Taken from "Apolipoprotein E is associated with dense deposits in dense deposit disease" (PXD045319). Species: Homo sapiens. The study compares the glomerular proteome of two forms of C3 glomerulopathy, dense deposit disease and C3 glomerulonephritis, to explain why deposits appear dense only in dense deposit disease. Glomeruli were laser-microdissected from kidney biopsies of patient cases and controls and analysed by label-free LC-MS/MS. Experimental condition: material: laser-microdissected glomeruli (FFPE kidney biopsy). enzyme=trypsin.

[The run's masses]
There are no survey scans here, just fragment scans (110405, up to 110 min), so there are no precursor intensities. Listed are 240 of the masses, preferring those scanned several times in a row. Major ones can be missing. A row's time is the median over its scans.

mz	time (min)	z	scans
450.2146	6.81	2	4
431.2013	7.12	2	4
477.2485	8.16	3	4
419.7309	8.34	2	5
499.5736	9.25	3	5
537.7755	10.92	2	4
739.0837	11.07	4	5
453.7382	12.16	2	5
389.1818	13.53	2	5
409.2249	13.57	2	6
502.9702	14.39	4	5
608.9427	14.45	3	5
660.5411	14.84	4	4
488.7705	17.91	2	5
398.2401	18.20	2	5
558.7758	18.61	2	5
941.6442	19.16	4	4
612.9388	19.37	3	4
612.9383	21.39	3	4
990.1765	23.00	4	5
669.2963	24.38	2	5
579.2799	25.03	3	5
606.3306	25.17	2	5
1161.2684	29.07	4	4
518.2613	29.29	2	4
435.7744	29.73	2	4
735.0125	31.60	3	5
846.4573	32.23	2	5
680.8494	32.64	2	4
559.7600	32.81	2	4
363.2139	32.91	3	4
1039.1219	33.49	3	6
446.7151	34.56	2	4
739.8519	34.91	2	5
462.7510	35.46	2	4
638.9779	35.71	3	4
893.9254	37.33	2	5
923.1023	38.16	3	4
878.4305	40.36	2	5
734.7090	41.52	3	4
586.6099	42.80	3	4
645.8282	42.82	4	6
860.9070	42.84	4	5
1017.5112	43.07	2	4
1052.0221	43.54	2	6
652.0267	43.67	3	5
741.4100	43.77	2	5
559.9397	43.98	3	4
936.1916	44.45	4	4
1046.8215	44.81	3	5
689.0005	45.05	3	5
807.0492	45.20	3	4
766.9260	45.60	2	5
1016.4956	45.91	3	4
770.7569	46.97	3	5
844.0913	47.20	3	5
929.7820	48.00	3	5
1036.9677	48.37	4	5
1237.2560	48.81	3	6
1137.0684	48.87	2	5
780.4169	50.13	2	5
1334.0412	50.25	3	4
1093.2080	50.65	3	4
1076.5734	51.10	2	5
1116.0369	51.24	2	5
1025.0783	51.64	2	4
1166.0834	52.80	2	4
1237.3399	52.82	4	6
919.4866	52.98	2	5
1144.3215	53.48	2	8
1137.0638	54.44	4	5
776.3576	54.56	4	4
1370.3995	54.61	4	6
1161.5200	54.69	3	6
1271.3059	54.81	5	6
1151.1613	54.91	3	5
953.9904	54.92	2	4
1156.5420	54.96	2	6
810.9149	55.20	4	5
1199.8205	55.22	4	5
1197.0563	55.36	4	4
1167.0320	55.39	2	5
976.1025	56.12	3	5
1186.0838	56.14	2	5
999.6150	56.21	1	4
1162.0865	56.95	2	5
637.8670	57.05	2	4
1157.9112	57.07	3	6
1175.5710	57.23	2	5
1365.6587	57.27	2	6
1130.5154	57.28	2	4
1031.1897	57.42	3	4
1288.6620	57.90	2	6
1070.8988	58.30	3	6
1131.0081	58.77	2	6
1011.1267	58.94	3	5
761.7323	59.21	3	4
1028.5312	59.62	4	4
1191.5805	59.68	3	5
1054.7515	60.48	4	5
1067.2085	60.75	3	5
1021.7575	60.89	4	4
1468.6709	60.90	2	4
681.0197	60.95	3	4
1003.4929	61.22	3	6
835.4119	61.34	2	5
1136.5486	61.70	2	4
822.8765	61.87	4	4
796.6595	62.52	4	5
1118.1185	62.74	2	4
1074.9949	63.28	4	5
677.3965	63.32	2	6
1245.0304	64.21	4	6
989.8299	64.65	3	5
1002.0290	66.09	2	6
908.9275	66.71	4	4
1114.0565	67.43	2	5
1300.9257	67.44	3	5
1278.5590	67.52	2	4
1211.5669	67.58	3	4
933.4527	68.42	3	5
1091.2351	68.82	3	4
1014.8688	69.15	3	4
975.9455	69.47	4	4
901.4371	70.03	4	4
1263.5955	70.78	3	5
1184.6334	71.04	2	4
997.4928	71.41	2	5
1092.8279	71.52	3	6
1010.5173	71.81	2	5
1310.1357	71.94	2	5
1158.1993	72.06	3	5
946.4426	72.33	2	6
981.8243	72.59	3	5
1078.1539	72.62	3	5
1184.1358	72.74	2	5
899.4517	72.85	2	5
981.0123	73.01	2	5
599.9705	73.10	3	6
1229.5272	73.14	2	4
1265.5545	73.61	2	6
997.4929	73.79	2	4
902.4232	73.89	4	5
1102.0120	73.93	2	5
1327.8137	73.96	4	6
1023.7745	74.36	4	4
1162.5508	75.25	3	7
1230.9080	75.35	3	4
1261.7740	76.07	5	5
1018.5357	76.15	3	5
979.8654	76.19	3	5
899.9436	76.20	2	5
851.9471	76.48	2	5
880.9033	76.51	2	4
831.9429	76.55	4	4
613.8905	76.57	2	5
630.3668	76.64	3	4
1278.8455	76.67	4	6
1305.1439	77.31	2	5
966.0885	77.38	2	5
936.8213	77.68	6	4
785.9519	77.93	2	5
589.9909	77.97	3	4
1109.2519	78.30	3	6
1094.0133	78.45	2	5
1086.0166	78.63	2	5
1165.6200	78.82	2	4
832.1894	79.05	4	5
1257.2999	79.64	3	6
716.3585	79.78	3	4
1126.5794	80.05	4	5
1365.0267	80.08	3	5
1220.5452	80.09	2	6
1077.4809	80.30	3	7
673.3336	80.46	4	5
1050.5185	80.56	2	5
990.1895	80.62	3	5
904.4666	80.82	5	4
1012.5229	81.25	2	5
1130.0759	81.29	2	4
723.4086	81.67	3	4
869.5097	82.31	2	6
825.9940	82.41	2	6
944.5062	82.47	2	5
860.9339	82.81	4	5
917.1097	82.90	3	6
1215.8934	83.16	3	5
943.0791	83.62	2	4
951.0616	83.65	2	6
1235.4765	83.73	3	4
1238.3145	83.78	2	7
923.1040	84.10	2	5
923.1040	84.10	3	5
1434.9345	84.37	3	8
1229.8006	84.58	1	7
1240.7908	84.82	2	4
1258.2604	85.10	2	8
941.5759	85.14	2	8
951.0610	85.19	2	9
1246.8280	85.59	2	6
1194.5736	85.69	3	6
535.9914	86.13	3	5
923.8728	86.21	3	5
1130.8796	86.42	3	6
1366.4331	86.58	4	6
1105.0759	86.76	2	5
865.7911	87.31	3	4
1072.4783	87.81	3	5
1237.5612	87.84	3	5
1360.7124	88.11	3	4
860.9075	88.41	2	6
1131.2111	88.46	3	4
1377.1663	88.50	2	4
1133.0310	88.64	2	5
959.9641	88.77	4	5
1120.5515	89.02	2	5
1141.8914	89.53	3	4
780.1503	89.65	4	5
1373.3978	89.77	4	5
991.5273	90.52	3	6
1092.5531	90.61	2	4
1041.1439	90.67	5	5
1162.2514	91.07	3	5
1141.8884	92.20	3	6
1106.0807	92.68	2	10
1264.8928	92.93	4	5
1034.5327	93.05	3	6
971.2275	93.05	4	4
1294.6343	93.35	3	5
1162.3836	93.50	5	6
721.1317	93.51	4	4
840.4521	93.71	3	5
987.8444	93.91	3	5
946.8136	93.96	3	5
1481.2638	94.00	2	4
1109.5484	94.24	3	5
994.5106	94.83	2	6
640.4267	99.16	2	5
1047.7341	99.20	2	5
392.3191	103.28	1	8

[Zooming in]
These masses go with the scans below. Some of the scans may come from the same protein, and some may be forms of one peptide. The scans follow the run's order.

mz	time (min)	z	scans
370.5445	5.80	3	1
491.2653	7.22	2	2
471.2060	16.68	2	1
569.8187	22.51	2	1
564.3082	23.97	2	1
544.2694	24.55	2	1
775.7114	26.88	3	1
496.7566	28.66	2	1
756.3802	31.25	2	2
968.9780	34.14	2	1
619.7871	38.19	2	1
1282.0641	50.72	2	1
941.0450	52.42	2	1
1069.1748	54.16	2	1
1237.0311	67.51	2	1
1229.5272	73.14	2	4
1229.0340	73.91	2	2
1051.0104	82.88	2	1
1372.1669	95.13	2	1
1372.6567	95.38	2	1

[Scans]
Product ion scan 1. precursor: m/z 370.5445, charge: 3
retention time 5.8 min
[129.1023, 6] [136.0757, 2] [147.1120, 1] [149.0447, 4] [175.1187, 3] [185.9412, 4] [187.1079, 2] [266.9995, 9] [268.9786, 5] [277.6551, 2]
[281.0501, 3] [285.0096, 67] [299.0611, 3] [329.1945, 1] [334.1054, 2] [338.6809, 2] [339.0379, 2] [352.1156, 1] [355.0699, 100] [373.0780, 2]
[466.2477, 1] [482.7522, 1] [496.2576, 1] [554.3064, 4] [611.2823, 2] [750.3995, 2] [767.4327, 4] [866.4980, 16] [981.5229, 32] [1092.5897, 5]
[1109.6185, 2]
Identified fragments: 175.1187 is y_1; 329.1945 is y_3; 554.3064 is y_5; 277.6551 is y_5++; 767.4327 is y_7; 866.4980 is y_8; 981.5229 is y_9; 750.3995 is y_7-NH3; 482.7522 is y_9-NH3++; 1109.6185 is precursor
Top candidate: KDVGRPQPGR
Confidence: very strong
Source protein: Transgelin-2 (TAGLN2, P37802)

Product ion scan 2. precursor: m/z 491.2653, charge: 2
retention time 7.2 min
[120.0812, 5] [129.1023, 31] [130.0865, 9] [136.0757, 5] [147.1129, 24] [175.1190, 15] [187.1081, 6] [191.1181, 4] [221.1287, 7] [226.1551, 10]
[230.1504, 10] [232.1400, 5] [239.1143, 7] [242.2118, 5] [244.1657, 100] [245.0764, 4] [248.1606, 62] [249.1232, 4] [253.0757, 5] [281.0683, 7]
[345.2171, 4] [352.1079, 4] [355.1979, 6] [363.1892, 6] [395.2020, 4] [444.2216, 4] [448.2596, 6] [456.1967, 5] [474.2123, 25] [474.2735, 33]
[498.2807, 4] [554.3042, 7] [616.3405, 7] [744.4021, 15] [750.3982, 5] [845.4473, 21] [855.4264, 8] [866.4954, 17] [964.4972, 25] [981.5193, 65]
Compared with scan 1, this peptide measures about 128.10 Da lighter. The peaks in common include scan 1's y_1, y_5 and y_8.
Identified fragments: 175.1190 is y_1; 232.1400 is y_2; 554.3042 is y_5; 866.4954 is y_8; 395.2020 is b_8-H2O++; 187.1081 is a_2; 981.5193 is precursor
Top candidate: DVGRPQPGR
Confidence: strong
Source protein: Transgelin-2 (TAGLN2, P37802)

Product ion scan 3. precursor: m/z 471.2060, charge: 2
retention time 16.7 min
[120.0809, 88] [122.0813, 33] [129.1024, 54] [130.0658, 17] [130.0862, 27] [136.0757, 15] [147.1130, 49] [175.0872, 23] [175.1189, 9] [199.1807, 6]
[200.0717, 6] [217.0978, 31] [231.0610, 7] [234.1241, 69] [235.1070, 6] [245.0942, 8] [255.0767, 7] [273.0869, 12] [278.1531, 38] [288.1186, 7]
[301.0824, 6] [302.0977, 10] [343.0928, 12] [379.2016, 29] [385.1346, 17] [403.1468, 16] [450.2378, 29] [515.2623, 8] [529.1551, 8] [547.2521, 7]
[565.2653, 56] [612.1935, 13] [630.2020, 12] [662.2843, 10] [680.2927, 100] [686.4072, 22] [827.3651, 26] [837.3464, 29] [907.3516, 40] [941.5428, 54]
Identified fragments: 147.1130 is y_1; 278.1531 is y_2; 379.2016 is y_3; 450.2378 is y_4; 565.2653 is y_5; 680.2927 is y_6; 827.3651 is y_7; 129.1024 is y_1-H2O; 130.0862 is y_1-NH3; 547.2521 is y_5-H2O; 662.2843 is y_6-H2O; 245.0942 is b_2-NH3; 234.1241 is a_2; 231.0610 is internal DD; 288.1186 is internal DAT; 302.0977 is internal DDA; 403.1468 is internal DDAT; 120.0809 is immonium F
Top candidate: NFDDATMK
Confidence: very strong
Source protein: Calponin-2 (CNN2, Q99439)

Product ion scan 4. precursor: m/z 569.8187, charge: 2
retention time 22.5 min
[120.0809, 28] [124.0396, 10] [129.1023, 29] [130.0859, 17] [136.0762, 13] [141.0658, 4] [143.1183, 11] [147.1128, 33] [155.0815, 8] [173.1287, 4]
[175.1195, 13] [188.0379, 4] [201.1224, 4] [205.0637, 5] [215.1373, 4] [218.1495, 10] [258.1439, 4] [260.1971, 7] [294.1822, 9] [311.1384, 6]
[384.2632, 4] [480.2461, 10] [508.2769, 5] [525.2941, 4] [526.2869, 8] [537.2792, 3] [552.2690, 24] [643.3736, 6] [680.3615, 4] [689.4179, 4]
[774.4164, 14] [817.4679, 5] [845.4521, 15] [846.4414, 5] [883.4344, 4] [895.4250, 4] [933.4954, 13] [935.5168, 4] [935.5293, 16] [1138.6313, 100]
Identified fragments: 147.1128 is y_1; 294.1822 is y_2; 883.4344 is y_8; 384.2632 is b_3; 643.3736 is b_6; 774.4164 is b_7; 845.4521 is b_8; 129.1023 is y_1-H2O; 130.0859 is y_1-NH3; 525.2941 is b_5-NH3; 1138.6313 is precursor; 120.0809 is immonium F
Top candidate: K[Methyl]IQASTMAFK
Confidence: strong
Source protein: Transgelin-2 (TAGLN2, P37802)

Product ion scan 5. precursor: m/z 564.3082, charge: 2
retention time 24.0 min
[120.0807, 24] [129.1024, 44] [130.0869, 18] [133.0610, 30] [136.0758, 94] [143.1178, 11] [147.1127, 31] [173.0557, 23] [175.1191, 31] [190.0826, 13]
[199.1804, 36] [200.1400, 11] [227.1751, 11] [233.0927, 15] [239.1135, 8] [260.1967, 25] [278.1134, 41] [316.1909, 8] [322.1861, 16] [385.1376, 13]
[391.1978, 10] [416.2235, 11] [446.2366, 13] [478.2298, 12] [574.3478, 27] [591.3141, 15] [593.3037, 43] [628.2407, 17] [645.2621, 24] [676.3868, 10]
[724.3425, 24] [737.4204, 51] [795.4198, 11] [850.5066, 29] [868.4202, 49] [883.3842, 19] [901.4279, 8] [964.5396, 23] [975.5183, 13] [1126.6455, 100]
Identified fragments: nothing assigned
Top candidate: unassigned

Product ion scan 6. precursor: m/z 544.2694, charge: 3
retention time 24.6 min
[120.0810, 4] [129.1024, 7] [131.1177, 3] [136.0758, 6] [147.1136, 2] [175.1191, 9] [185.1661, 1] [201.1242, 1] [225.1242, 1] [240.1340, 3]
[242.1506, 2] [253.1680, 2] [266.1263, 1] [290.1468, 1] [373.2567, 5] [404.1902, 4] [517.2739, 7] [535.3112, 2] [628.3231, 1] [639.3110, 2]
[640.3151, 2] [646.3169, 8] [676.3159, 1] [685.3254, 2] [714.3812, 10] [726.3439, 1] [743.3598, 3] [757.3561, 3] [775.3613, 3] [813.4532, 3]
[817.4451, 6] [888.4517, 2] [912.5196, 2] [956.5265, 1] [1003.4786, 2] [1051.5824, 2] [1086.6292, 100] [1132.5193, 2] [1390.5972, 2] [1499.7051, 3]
Identified fragments: 175.1191 is y_1; 290.1468 is y_2; 404.1902 is y_3; 517.2739 is y_4; 646.3169 is y_5; 775.3613 is y_6; 888.4517 is y_7; 1003.4786 is y_8; 1132.5193 is y_9; 242.1506 is b_2; 743.3598 is b_6; 757.3561 is y_6-H2O; 1499.7051 is y_12-H2O; 225.1242 is b_2-NH3
Top candidate: LQEKEDLQ[Deamidated]ELNDR
Confidence: very strong
Source protein: Prelamin-A/C (LMNA, P02545)

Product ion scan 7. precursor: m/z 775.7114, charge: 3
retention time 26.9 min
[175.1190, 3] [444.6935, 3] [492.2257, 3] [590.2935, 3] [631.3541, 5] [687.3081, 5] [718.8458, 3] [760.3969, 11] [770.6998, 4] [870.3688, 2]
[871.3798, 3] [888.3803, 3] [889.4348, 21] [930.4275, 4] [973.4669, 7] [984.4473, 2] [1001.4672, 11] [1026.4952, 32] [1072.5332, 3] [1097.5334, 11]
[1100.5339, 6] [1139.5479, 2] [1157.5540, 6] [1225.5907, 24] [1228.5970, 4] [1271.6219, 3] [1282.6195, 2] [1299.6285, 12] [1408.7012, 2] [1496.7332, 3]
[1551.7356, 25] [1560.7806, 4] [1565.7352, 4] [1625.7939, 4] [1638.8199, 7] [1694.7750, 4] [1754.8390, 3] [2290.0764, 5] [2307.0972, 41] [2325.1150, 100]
Identified fragments: 175.1190 is y_1; 631.3541 is y_5; 760.3969 is y_6; 889.4348 is y_7; 1026.4952 is y_8; 1097.5334 is y_9; 1225.5907 is y_11; 1638.8199 is y_15; 687.3081 is b_6; 888.3803 is b_8; 444.6935 is b_8++; 1001.4672 is b_9; 1100.5339 is b_10; 1157.5540 is b_11; 1228.5970 is b_12; 1299.6285 is b_13; 718.8458 is b_14++; 1565.7352 is b_15; 1694.7750 is b_16; 870.3688 is b_8-H2O; 984.4473 is b_9-NH3; 492.2257 is b_9-H2O++; 1139.5479 is b_11-H2O; 973.4669 is a_9; 1072.5332 is a_10; 2325.1150 is precursor
Top candidate: QSAERN[Deamidated]SNLVGAAHEELQQSR
Confidence: moderate
Could also be: Q[Deamidated]SAERNSNLVGAAHEELQQSR, very weak
Source protein: Prelamin-A/C (LMNA, P02545)

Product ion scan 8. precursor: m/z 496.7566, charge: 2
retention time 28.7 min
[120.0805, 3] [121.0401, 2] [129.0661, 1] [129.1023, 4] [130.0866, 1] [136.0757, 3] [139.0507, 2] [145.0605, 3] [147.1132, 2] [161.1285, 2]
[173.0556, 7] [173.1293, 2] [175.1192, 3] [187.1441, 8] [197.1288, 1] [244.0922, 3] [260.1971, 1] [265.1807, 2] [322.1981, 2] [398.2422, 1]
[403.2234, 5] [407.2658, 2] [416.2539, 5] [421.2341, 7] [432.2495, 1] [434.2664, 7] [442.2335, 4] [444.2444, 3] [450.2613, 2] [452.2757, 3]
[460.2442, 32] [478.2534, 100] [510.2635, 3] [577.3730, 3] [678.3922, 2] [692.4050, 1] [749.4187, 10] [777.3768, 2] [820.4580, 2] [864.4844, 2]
Identified fragments: nothing assigned
Top candidate: no peptide assigned

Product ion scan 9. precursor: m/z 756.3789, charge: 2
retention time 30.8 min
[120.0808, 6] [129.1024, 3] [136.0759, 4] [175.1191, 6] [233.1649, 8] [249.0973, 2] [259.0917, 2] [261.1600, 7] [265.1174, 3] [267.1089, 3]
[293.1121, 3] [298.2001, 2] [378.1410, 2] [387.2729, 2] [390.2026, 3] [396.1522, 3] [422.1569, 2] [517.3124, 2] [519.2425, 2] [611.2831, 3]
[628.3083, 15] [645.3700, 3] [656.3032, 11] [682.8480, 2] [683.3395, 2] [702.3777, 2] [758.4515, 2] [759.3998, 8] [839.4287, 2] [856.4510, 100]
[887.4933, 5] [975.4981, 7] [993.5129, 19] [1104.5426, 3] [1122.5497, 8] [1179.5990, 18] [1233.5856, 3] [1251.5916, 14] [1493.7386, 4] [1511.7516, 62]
Identified fragments: 175.1191 is y_1; 387.2729 is y_3; 702.3777 is y_6; 759.3998 is y_7; 856.4510 is y_8; 993.5129 is y_9; 1122.5497 is y_10; 1251.5916 is y_11; 682.8480 is y_12++; 261.1600 is b_2; 390.2026 is b_3; 519.2425 is b_4; 656.3032 is b_5; 839.4287 is y_8-NH3; 975.4981 is y_9-H2O; 1104.5426 is y_10-H2O; 1233.5856 is y_11-H2O; 233.1649 is a_2; 628.3083 is a_5; 1511.7516 is precursor; 249.0973 is internal EH-H2O; 259.0917 is internal EE; 267.1089 is internal EH; 378.1410 is internal EEH-H2O; 396.1522 is internal EEH; 120.0808 is immonium F
Top candidate: FLEEHPGGEEVLR
Confidence: very strong
Source protein: Cytochrome b5 (CYB5A, P00167)

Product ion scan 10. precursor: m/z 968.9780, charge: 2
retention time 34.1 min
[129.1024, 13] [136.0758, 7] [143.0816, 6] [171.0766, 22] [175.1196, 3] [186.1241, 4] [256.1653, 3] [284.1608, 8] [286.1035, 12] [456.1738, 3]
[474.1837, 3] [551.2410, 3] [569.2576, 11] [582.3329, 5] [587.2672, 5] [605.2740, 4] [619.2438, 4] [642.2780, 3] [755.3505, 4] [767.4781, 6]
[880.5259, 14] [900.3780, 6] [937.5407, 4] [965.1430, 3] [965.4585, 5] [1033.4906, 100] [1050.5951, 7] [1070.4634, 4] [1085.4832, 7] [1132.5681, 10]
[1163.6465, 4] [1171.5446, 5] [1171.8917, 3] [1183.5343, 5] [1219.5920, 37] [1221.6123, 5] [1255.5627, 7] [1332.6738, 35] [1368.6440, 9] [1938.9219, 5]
Identified fragments: 175.1196 is y_1; 1033.4906 is y_11; 1132.5681 is y_12; 1219.5920 is y_13; 1332.6738 is y_14; 605.2740 is b_6; 171.0766 is b_2-H2O; 474.1837 is b_5-H2O; 587.2672 is b_6-H2O; 284.1608 is internal SVP
Top candidate: TSSESIISVPASSTSGSPSR
Confidence: strong
Source protein: Actin-binding LIM protein 2 (ABLIM2, Q6H8Q1)

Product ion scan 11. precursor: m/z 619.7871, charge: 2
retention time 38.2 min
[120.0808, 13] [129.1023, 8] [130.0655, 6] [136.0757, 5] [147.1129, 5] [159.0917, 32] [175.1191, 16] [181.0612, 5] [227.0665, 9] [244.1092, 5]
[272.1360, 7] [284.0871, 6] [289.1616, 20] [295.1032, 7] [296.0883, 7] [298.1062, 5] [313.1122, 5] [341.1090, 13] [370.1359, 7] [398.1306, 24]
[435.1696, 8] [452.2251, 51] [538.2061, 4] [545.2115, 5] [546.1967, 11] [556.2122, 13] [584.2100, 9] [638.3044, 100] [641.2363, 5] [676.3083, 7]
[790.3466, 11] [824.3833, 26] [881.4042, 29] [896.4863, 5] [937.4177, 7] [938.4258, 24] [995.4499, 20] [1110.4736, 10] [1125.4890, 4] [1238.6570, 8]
Identified fragments: 147.1129 is y_1; 298.1062 is y_2; 435.1696 is y_3; 676.3083 is y_5; 790.3466 is y_6; 937.4177 is y_7; 1125.4890 is y_9; 129.1023 is y_1-H2O; 545.2115 is y_4-H2O; 546.1967 is y_4-NH3; 120.0808 is immonium F
Top candidate: LGMFNIQHC[Trioxidation]K
Confidence: weak
Source protein: Alpha-1-antitrypsin (SERPINA1, P01009), if the peptide is right

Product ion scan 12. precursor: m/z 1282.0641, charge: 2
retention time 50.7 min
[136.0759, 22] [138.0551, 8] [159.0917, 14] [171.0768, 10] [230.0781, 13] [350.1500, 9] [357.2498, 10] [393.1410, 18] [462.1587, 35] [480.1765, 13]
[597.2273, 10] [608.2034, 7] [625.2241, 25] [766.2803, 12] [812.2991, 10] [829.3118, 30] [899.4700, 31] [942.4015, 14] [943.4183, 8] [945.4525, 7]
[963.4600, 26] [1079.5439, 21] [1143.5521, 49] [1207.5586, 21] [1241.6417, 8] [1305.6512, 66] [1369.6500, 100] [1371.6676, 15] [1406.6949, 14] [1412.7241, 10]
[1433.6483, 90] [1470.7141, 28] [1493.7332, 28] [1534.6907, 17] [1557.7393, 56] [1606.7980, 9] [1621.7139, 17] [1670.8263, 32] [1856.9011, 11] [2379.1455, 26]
Identified fragments: 357.2498 is y_3; 963.4600 is y_8; 1207.5586 is y_10; 1433.6483 is y_12; 1534.6907 is y_13; 1621.7139 is y_14; 230.0781 is b_2; 393.1410 is b_3; 480.1765 is b_4; 829.3118 is b_6; 942.4015 is b_7; 899.4700 is y_8-CH4SO; 945.4525 is y_8-H2O; 1143.5521 is y_10-CH4SO; 1369.6500 is y_12-CH4SO; 1557.7393 is y_14-CH4SO; 1856.9011 is y_16-CH4SO; 462.1587 is b_4-H2O; 625.2241 is b_5-H2O; 812.2991 is b_6-NH3; 350.1500 is internal YW; 136.0759 is immonium Y; 159.0917 is immonium W
Top candidate: NDYSYWLSTPEPM[Oxidation]PM[Oxidation]SM[Oxidation]QPLK
Confidence: weak
Could also be: NDYSYWLSTPEP[Oxidation]MPM[Oxidation]SM[Oxidation]QPLK, very weak; NDYSYWLSTPEPM[Oxidation]P[Oxidation]MSM[Oxidation]QPLK, very weak; NDYSYWLSTPEPM[Oxidation]P[Oxidation]M[Oxidation]SMQPLK, very weak
Source protein: Collagen alpha-5(IV) chain (COL4A5, P29400), if the peptide is right

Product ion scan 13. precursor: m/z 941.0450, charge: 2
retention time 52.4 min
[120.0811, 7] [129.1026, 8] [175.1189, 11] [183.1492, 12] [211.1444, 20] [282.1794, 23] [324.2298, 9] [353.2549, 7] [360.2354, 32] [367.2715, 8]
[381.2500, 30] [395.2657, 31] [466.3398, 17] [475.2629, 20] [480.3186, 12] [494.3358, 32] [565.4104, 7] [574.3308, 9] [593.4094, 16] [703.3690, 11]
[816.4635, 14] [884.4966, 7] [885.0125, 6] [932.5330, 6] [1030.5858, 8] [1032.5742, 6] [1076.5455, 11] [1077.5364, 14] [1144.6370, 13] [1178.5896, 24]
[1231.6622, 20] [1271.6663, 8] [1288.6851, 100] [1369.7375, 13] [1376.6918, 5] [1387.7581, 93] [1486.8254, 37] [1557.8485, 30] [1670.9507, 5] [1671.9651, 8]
Identified fragments: 175.1189 is y_1; 360.2354 is y_3; 475.2629 is y_4; 574.3308 is y_5; 703.3690 is y_6; 816.4635 is y_7; 1030.5858 is y_9; 1144.6370 is y_10; 1231.6622 is y_11; 1288.6851 is y_12; 1387.7581 is y_13; 1486.8254 is y_14; 1557.8485 is y_15; 1670.9507 is y_16; 884.4966 is y_17++; 211.1444 is b_2; 324.2298 is b_3; 395.2657 is b_4; 494.3358 is b_5; 593.4094 is b_6; 1271.6663 is y_12-NH3; 1369.7375 is y_13-H2O; 183.1492 is a_2; 367.2715 is a_4; 466.3398 is a_5; 565.4104 is a_6; 932.5330 is precursor-NH3++; 282.1794 is internal PLA; 381.2500 is internal PLAV; 480.3186 is internal PLAVV; 1671.9651 is y_16 isotope
Top candidate: LPLAVVGSNTIIEVN[Deamidated]GKR
Confidence: very strong
Source protein: Septin-7 (SEPTIN7, Q16181)

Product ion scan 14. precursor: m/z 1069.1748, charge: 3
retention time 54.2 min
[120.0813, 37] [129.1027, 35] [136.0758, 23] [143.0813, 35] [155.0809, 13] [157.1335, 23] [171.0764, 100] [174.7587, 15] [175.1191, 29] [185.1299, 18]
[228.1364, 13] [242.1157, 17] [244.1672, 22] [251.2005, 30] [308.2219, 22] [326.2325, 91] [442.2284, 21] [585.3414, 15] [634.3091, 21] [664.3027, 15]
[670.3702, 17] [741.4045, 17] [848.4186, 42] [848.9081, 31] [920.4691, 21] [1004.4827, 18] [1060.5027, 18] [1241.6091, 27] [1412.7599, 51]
Identified fragments: nothing assigned
Top candidate: not identified

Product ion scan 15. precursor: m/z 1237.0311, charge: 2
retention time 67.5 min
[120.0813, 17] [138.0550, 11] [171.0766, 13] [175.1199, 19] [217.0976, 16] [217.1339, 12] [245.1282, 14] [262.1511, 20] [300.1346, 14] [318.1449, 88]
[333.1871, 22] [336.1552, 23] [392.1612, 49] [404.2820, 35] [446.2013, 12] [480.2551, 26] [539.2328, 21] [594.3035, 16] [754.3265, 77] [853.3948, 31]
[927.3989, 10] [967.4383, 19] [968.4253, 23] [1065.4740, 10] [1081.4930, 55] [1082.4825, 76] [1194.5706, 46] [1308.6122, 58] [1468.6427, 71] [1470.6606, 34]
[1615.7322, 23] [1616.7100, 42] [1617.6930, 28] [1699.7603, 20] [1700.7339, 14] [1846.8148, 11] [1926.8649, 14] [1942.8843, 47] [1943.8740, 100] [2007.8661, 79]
Identified fragments: 175.1199 is y_1; 262.1511 is y_2; 333.1871 is y_3; 480.2551 is y_4; 594.3035 is y_5; 754.3265 is y_6; 853.3948 is y_7; 967.4383 is y_8; 1081.4930 is y_9; 1194.5706 is y_10; 1308.6122 is y_11; 1468.6427 is y_12; 1615.7322 is y_13; 336.1552 is b_3; 245.1282 is y_2-NH3; 217.0976 is b_2-H2O; 318.1449 is b_3-H2O; 392.1612 is internal PFM[Oxidation]; 539.2328 is internal PFM[Oxidation]F; 120.0813 is immonium F
Top candidate: FSTMPFM[Oxidation]FC[Carbamidomethyl]NINNVC[Carbamidomethyl]NFASR
Confidence: strong
Could also be: FSTM[Oxidation]PFMFC[Carbamidomethyl]NINNVC[Carbamidomethyl]NFASR, very weak
Source protein: Collagen alpha-5(IV) chain (COL4A5, P29400)

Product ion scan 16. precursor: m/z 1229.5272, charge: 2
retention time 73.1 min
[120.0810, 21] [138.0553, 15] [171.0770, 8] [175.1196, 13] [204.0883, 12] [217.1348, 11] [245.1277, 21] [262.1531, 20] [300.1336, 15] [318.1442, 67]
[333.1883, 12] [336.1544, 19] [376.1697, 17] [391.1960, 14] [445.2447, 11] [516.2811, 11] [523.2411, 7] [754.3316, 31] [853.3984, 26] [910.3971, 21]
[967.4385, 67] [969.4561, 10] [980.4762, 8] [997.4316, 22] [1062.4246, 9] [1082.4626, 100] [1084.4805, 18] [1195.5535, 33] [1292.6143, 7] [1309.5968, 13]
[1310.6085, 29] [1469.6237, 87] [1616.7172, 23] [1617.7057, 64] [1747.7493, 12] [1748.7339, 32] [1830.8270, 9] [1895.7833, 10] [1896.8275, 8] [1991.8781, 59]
Against scan 15, this peptide measures about 15.01 Da lighter. Recurring here: that scan's b_3, y_1, y_2, y_3, y_6, y_7 and y_8.
Identified fragments: 175.1196 is y_1; 262.1531 is y_2; 333.1883 is y_3; 754.3316 is y_6; 853.3984 is y_7; 967.4385 is y_8; 1082.4626 is y_9; 1195.5535 is y_10; 1309.5968 is y_11; 1469.6237 is y_12; 1616.7172 is y_13; 1747.7493 is y_14; 1991.8781 is y_16; 336.1544 is b_3; 245.1277 is y_2-NH3; 318.1442 is b_3-H2O; 376.1697 is internal MPF; 523.2411 is internal PFMF; 120.0810 is immonium F
Top candidate: FSTMPFMFC[Carbamidomethyl]NIN[Deamidated]NVC[Carbamidomethyl]NFASR
Confidence: strong
Source protein: Collagen alpha-5(IV) chain (COL4A5, P29400)

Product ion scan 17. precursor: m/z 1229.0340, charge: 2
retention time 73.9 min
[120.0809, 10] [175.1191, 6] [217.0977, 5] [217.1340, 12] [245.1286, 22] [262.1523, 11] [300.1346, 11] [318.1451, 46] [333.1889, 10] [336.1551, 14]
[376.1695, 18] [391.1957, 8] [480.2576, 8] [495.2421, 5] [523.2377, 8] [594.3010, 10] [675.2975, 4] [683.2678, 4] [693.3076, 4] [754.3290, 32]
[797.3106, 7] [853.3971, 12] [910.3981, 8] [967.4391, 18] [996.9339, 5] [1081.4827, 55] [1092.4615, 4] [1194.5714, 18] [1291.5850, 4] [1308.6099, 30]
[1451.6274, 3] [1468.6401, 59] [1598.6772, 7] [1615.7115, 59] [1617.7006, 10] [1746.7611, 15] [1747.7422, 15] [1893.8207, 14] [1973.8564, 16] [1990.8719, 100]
Compared with scan 16, the neutral mass is about 0.99 Da lighter. Recurring here: that scan's b_3, y_1, y_2, y_3, y_6, y_7 and y_8. Moved by the same mass: that scan's y_9 to 1081.4827, y_10 to 1194.5714, y_11 to 1308.6099, y_12 to 1468.6401, y_13 to 1615.7115.
Identified fragments: 175.1191 is y_1; 262.1523 is y_2; 333.1889 is y_3; 480.2576 is y_4; 594.3010 is y_5; 754.3290 is y_6; 853.3971 is y_7; 967.4391 is y_8; 1081.4827 is y_9; 1194.5714 is y_10; 1308.6099 is y_11; 1468.6401 is y_12; 1615.7115 is y_13; 1746.7611 is y_14; 1893.8207 is y_15; 1990.8719 is y_16; 336.1551 is b_3; 245.1286 is y_2-NH3; 1291.5850 is y_11-NH3; 1451.6274 is y_12-NH3; 1598.6772 is y_13-NH3; 1973.8564 is y_16-NH3; 217.0977 is b_2-H2O; 318.1451 is b_3-H2O; 693.3076 is b_6-H2O; 376.1695 is internal MPF; 523.2377 is internal PFMF; 683.2678 is internal PFMFC[Carbamidomethyl]; 797.3106 is internal PFMFC[Carbamidomethyl]N; 120.0809 is immonium F
Top candidate: FSTMPFMFC[Carbamidomethyl]NINNVC[Carbamidomethyl]NFASR
Confidence: very strong
Source protein: Collagen alpha-5(IV) chain (COL4A5, P29400)

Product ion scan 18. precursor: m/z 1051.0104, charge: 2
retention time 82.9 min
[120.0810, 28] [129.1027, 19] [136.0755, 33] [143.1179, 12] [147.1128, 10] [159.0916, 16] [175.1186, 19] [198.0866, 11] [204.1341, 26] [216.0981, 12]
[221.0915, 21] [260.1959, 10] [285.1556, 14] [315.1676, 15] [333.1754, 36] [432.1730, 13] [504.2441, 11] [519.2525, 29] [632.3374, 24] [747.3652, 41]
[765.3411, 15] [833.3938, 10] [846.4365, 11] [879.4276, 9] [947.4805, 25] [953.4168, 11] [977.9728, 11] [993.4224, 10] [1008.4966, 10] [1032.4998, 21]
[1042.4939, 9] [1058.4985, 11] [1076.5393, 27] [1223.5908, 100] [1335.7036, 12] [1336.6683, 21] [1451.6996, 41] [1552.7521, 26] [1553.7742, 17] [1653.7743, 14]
Identified fragments: 147.1128 is y_1; 204.1341 is y_2; 333.1754 is y_3; 519.2525 is y_4; 632.3374 is y_5; 747.3652 is y_6; 846.4365 is y_7; 947.4805 is y_8; 1223.5908 is y_10; 1336.6683 is y_11; 1451.6996 is y_12; 1552.7521 is y_13; 1653.7743 is y_14; 221.0915 is b_2; 765.3411 is b_7; 129.1027 is y_1-H2O; 315.1676 is y_3-H2O; 1058.4985 is y_9-H2O; 1042.4939 is precursor-NH3++; 198.0866 is internal NT-H2O; 216.0981 is internal NT; 285.1556 is internal GIN; 432.1730 is internal NTTD; 120.0810 is immonium F; 136.0755 is immonium Y; 159.0916 is immonium W
Top candidate: YGINTTDIFQ[Deamidated]TVDLWEGK
Confidence: very strong
Source protein: Transgelin-2 (TAGLN2, P37802)

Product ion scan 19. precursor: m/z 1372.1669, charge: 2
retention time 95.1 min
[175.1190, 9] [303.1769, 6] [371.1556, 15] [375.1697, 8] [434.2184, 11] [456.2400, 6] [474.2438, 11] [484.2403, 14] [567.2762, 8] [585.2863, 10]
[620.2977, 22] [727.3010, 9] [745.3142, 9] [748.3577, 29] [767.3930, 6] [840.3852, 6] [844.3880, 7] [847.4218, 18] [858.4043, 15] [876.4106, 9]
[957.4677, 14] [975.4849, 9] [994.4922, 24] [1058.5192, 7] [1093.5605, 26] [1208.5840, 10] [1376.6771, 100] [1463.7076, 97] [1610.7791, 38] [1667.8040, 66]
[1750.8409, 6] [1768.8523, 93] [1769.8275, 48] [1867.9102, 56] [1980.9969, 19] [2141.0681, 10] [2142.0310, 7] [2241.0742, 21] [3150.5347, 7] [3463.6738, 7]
Identified fragments: 175.1190 is y_1; 303.1769 is y_2; 434.2184 is y_3; 620.2977 is y_4; 748.3577 is y_5; 847.4218 is y_6; 994.4922 is y_7; 1093.5605 is y_8; 1208.5840 is y_9; 1376.6771 is y_11; 1463.7076 is y_12; 1610.7791 is y_13; 1667.8040 is y_14; 1768.8523 is y_15; 1867.9102 is y_16; 1980.9969 is y_17; 876.4106 is b_8; 975.4849 is b_9; 1750.8409 is y_15-H2O; 371.1556 is b_4-H2O; 484.2403 is b_5-H2O; 585.2863 is b_6-H2O; 745.3142 is b_7-H2O; 858.4043 is b_8-H2O; 957.4677 is b_9-H2O; 1058.5192 is b_10-H2O; 375.1697 is internal ITC[Carbamidomethyl]
Top candidate: ESATITC[Carbamidomethyl]LVTGFSPADVFVQWMQR
Confidence: very strong
Source protein: Immunoglobulin heavy constant mu (IGHM, P01871) (or a close relative)

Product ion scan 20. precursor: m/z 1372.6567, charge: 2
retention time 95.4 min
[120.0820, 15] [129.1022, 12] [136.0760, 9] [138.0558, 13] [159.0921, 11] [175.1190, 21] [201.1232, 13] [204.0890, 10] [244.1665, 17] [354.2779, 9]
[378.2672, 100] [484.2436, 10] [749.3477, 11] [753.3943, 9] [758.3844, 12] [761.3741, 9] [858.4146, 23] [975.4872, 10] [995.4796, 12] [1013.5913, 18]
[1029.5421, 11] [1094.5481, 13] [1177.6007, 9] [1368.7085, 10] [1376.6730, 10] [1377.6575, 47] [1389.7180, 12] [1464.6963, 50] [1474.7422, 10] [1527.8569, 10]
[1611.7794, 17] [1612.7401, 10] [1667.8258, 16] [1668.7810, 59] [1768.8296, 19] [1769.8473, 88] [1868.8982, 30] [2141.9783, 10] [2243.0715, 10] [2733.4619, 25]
Relative to scan 19, the neutral mass is about 0.98 Da heavier. The peaks in common include that scan's b_9 and y_1. Shifted by that mass: scan 19's y_5 to 749.3477, y_7 to 995.4796, y_8 to 1094.5481, y_11 to 1377.6575, y_13 to 1611.7794.
Identified fragments: 175.1190 is y_1; 749.3477 is y_5; 995.4796 is y_7; 1094.5481 is y_8; 1377.6575 is y_11; 1611.7794 is y_13; 1668.7810 is y_14; 1769.8473 is y_15; 1868.8982 is y_16; 2141.9783 is y_18; 2243.0715 is y_19; 975.4872 is b_9; 1464.6963 is b_14; 484.2436 is b_5-H2O; 858.4146 is b_8-H2O; 201.1232 is internal VT; 120.0820 is immonium F; 159.0921 is immonium W
Top candidate: ESATITC[Carbamidomethyl]LVTGFSPADVFVQWMQ[Deamidated]R
Confidence: weak
Could also be: ESATITC[Carbamidomethyl]LVTGFSPADVFVQ[Deamidated]WMQR, weak
Source protein: Immunoglobulin heavy constant mu (IGHM, P01871) (or a close relative)

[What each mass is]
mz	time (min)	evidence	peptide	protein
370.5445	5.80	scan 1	KDVGRPQPGR	TAGLN2
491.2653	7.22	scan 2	DVGRPQPGR	TAGLN2
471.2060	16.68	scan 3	NFDDATMK	CNN2
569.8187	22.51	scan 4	K[Methyl]IQASTMAFK	TAGLN2
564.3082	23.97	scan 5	unassigned	-
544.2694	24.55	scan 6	LQEKEDLQ[Deamidated]ELNDR	LMNA
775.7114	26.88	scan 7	QSAERN[Deamidated]SNLVGAAHEELQQSR (site uncertain)	LMNA
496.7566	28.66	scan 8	unassigned	-
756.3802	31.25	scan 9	FLEEHPGGEEVLR	CYB5A
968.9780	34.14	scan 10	TSSESIISVPASSTSGSPSR	ABLIM2
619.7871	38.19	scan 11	LGMFNIQHC[Trioxidation]K (only a guess)	SERPINA1, if the peptide is right
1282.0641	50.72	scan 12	NDYSYWLSTPEPM[Oxidation]PM[Oxidation]SM[Oxidation]QPLK (only a guess)	COL4A5, if the peptide is right
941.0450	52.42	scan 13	LPLAVVGSNTIIEVN[Deamidated]GKR	SEPTIN7
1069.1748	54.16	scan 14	unassigned	-
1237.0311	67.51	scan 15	FSTMPFM[Oxidation]FC[Carbamidomethyl]NINNVC[Carbamidomethyl]NFASR (site uncertain)	COL4A5
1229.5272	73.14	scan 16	FSTMPFMFC[Carbamidomethyl]NIN[Deamidated]NVC[Carbamidomethyl]NFASR	COL4A5
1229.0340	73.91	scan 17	FSTMPFMFC[Carbamidomethyl]NINNVC[Carbamidomethyl]NFASR	COL4A5
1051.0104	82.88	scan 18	YGINTTDIFQ[Deamidated]TVDLWEGK	TAGLN2
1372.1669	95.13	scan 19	ESATITC[Carbamidomethyl]LVTGFSPADVFVQWMQR	IGHM (or a close relative)
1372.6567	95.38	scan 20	ESATITC[Carbamidomethyl]LVTGFSPADVFVQWMQ[Deamidated]R (site uncertain)	IGHM (or a close relative)

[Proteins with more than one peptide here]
- Scans 1, 2, 4 and 18: 4 peptides of Transgelin-2 (TAGLN2, P37802). These scans cover residues 40-49, 79-88 and 103-120 of its 199 residues.
- Scans 6 and 7: 2 peptides of Prelamin-A/C (LMNA, P02545). These scans cover residues 29-41 and 276-296 of its 664 residues.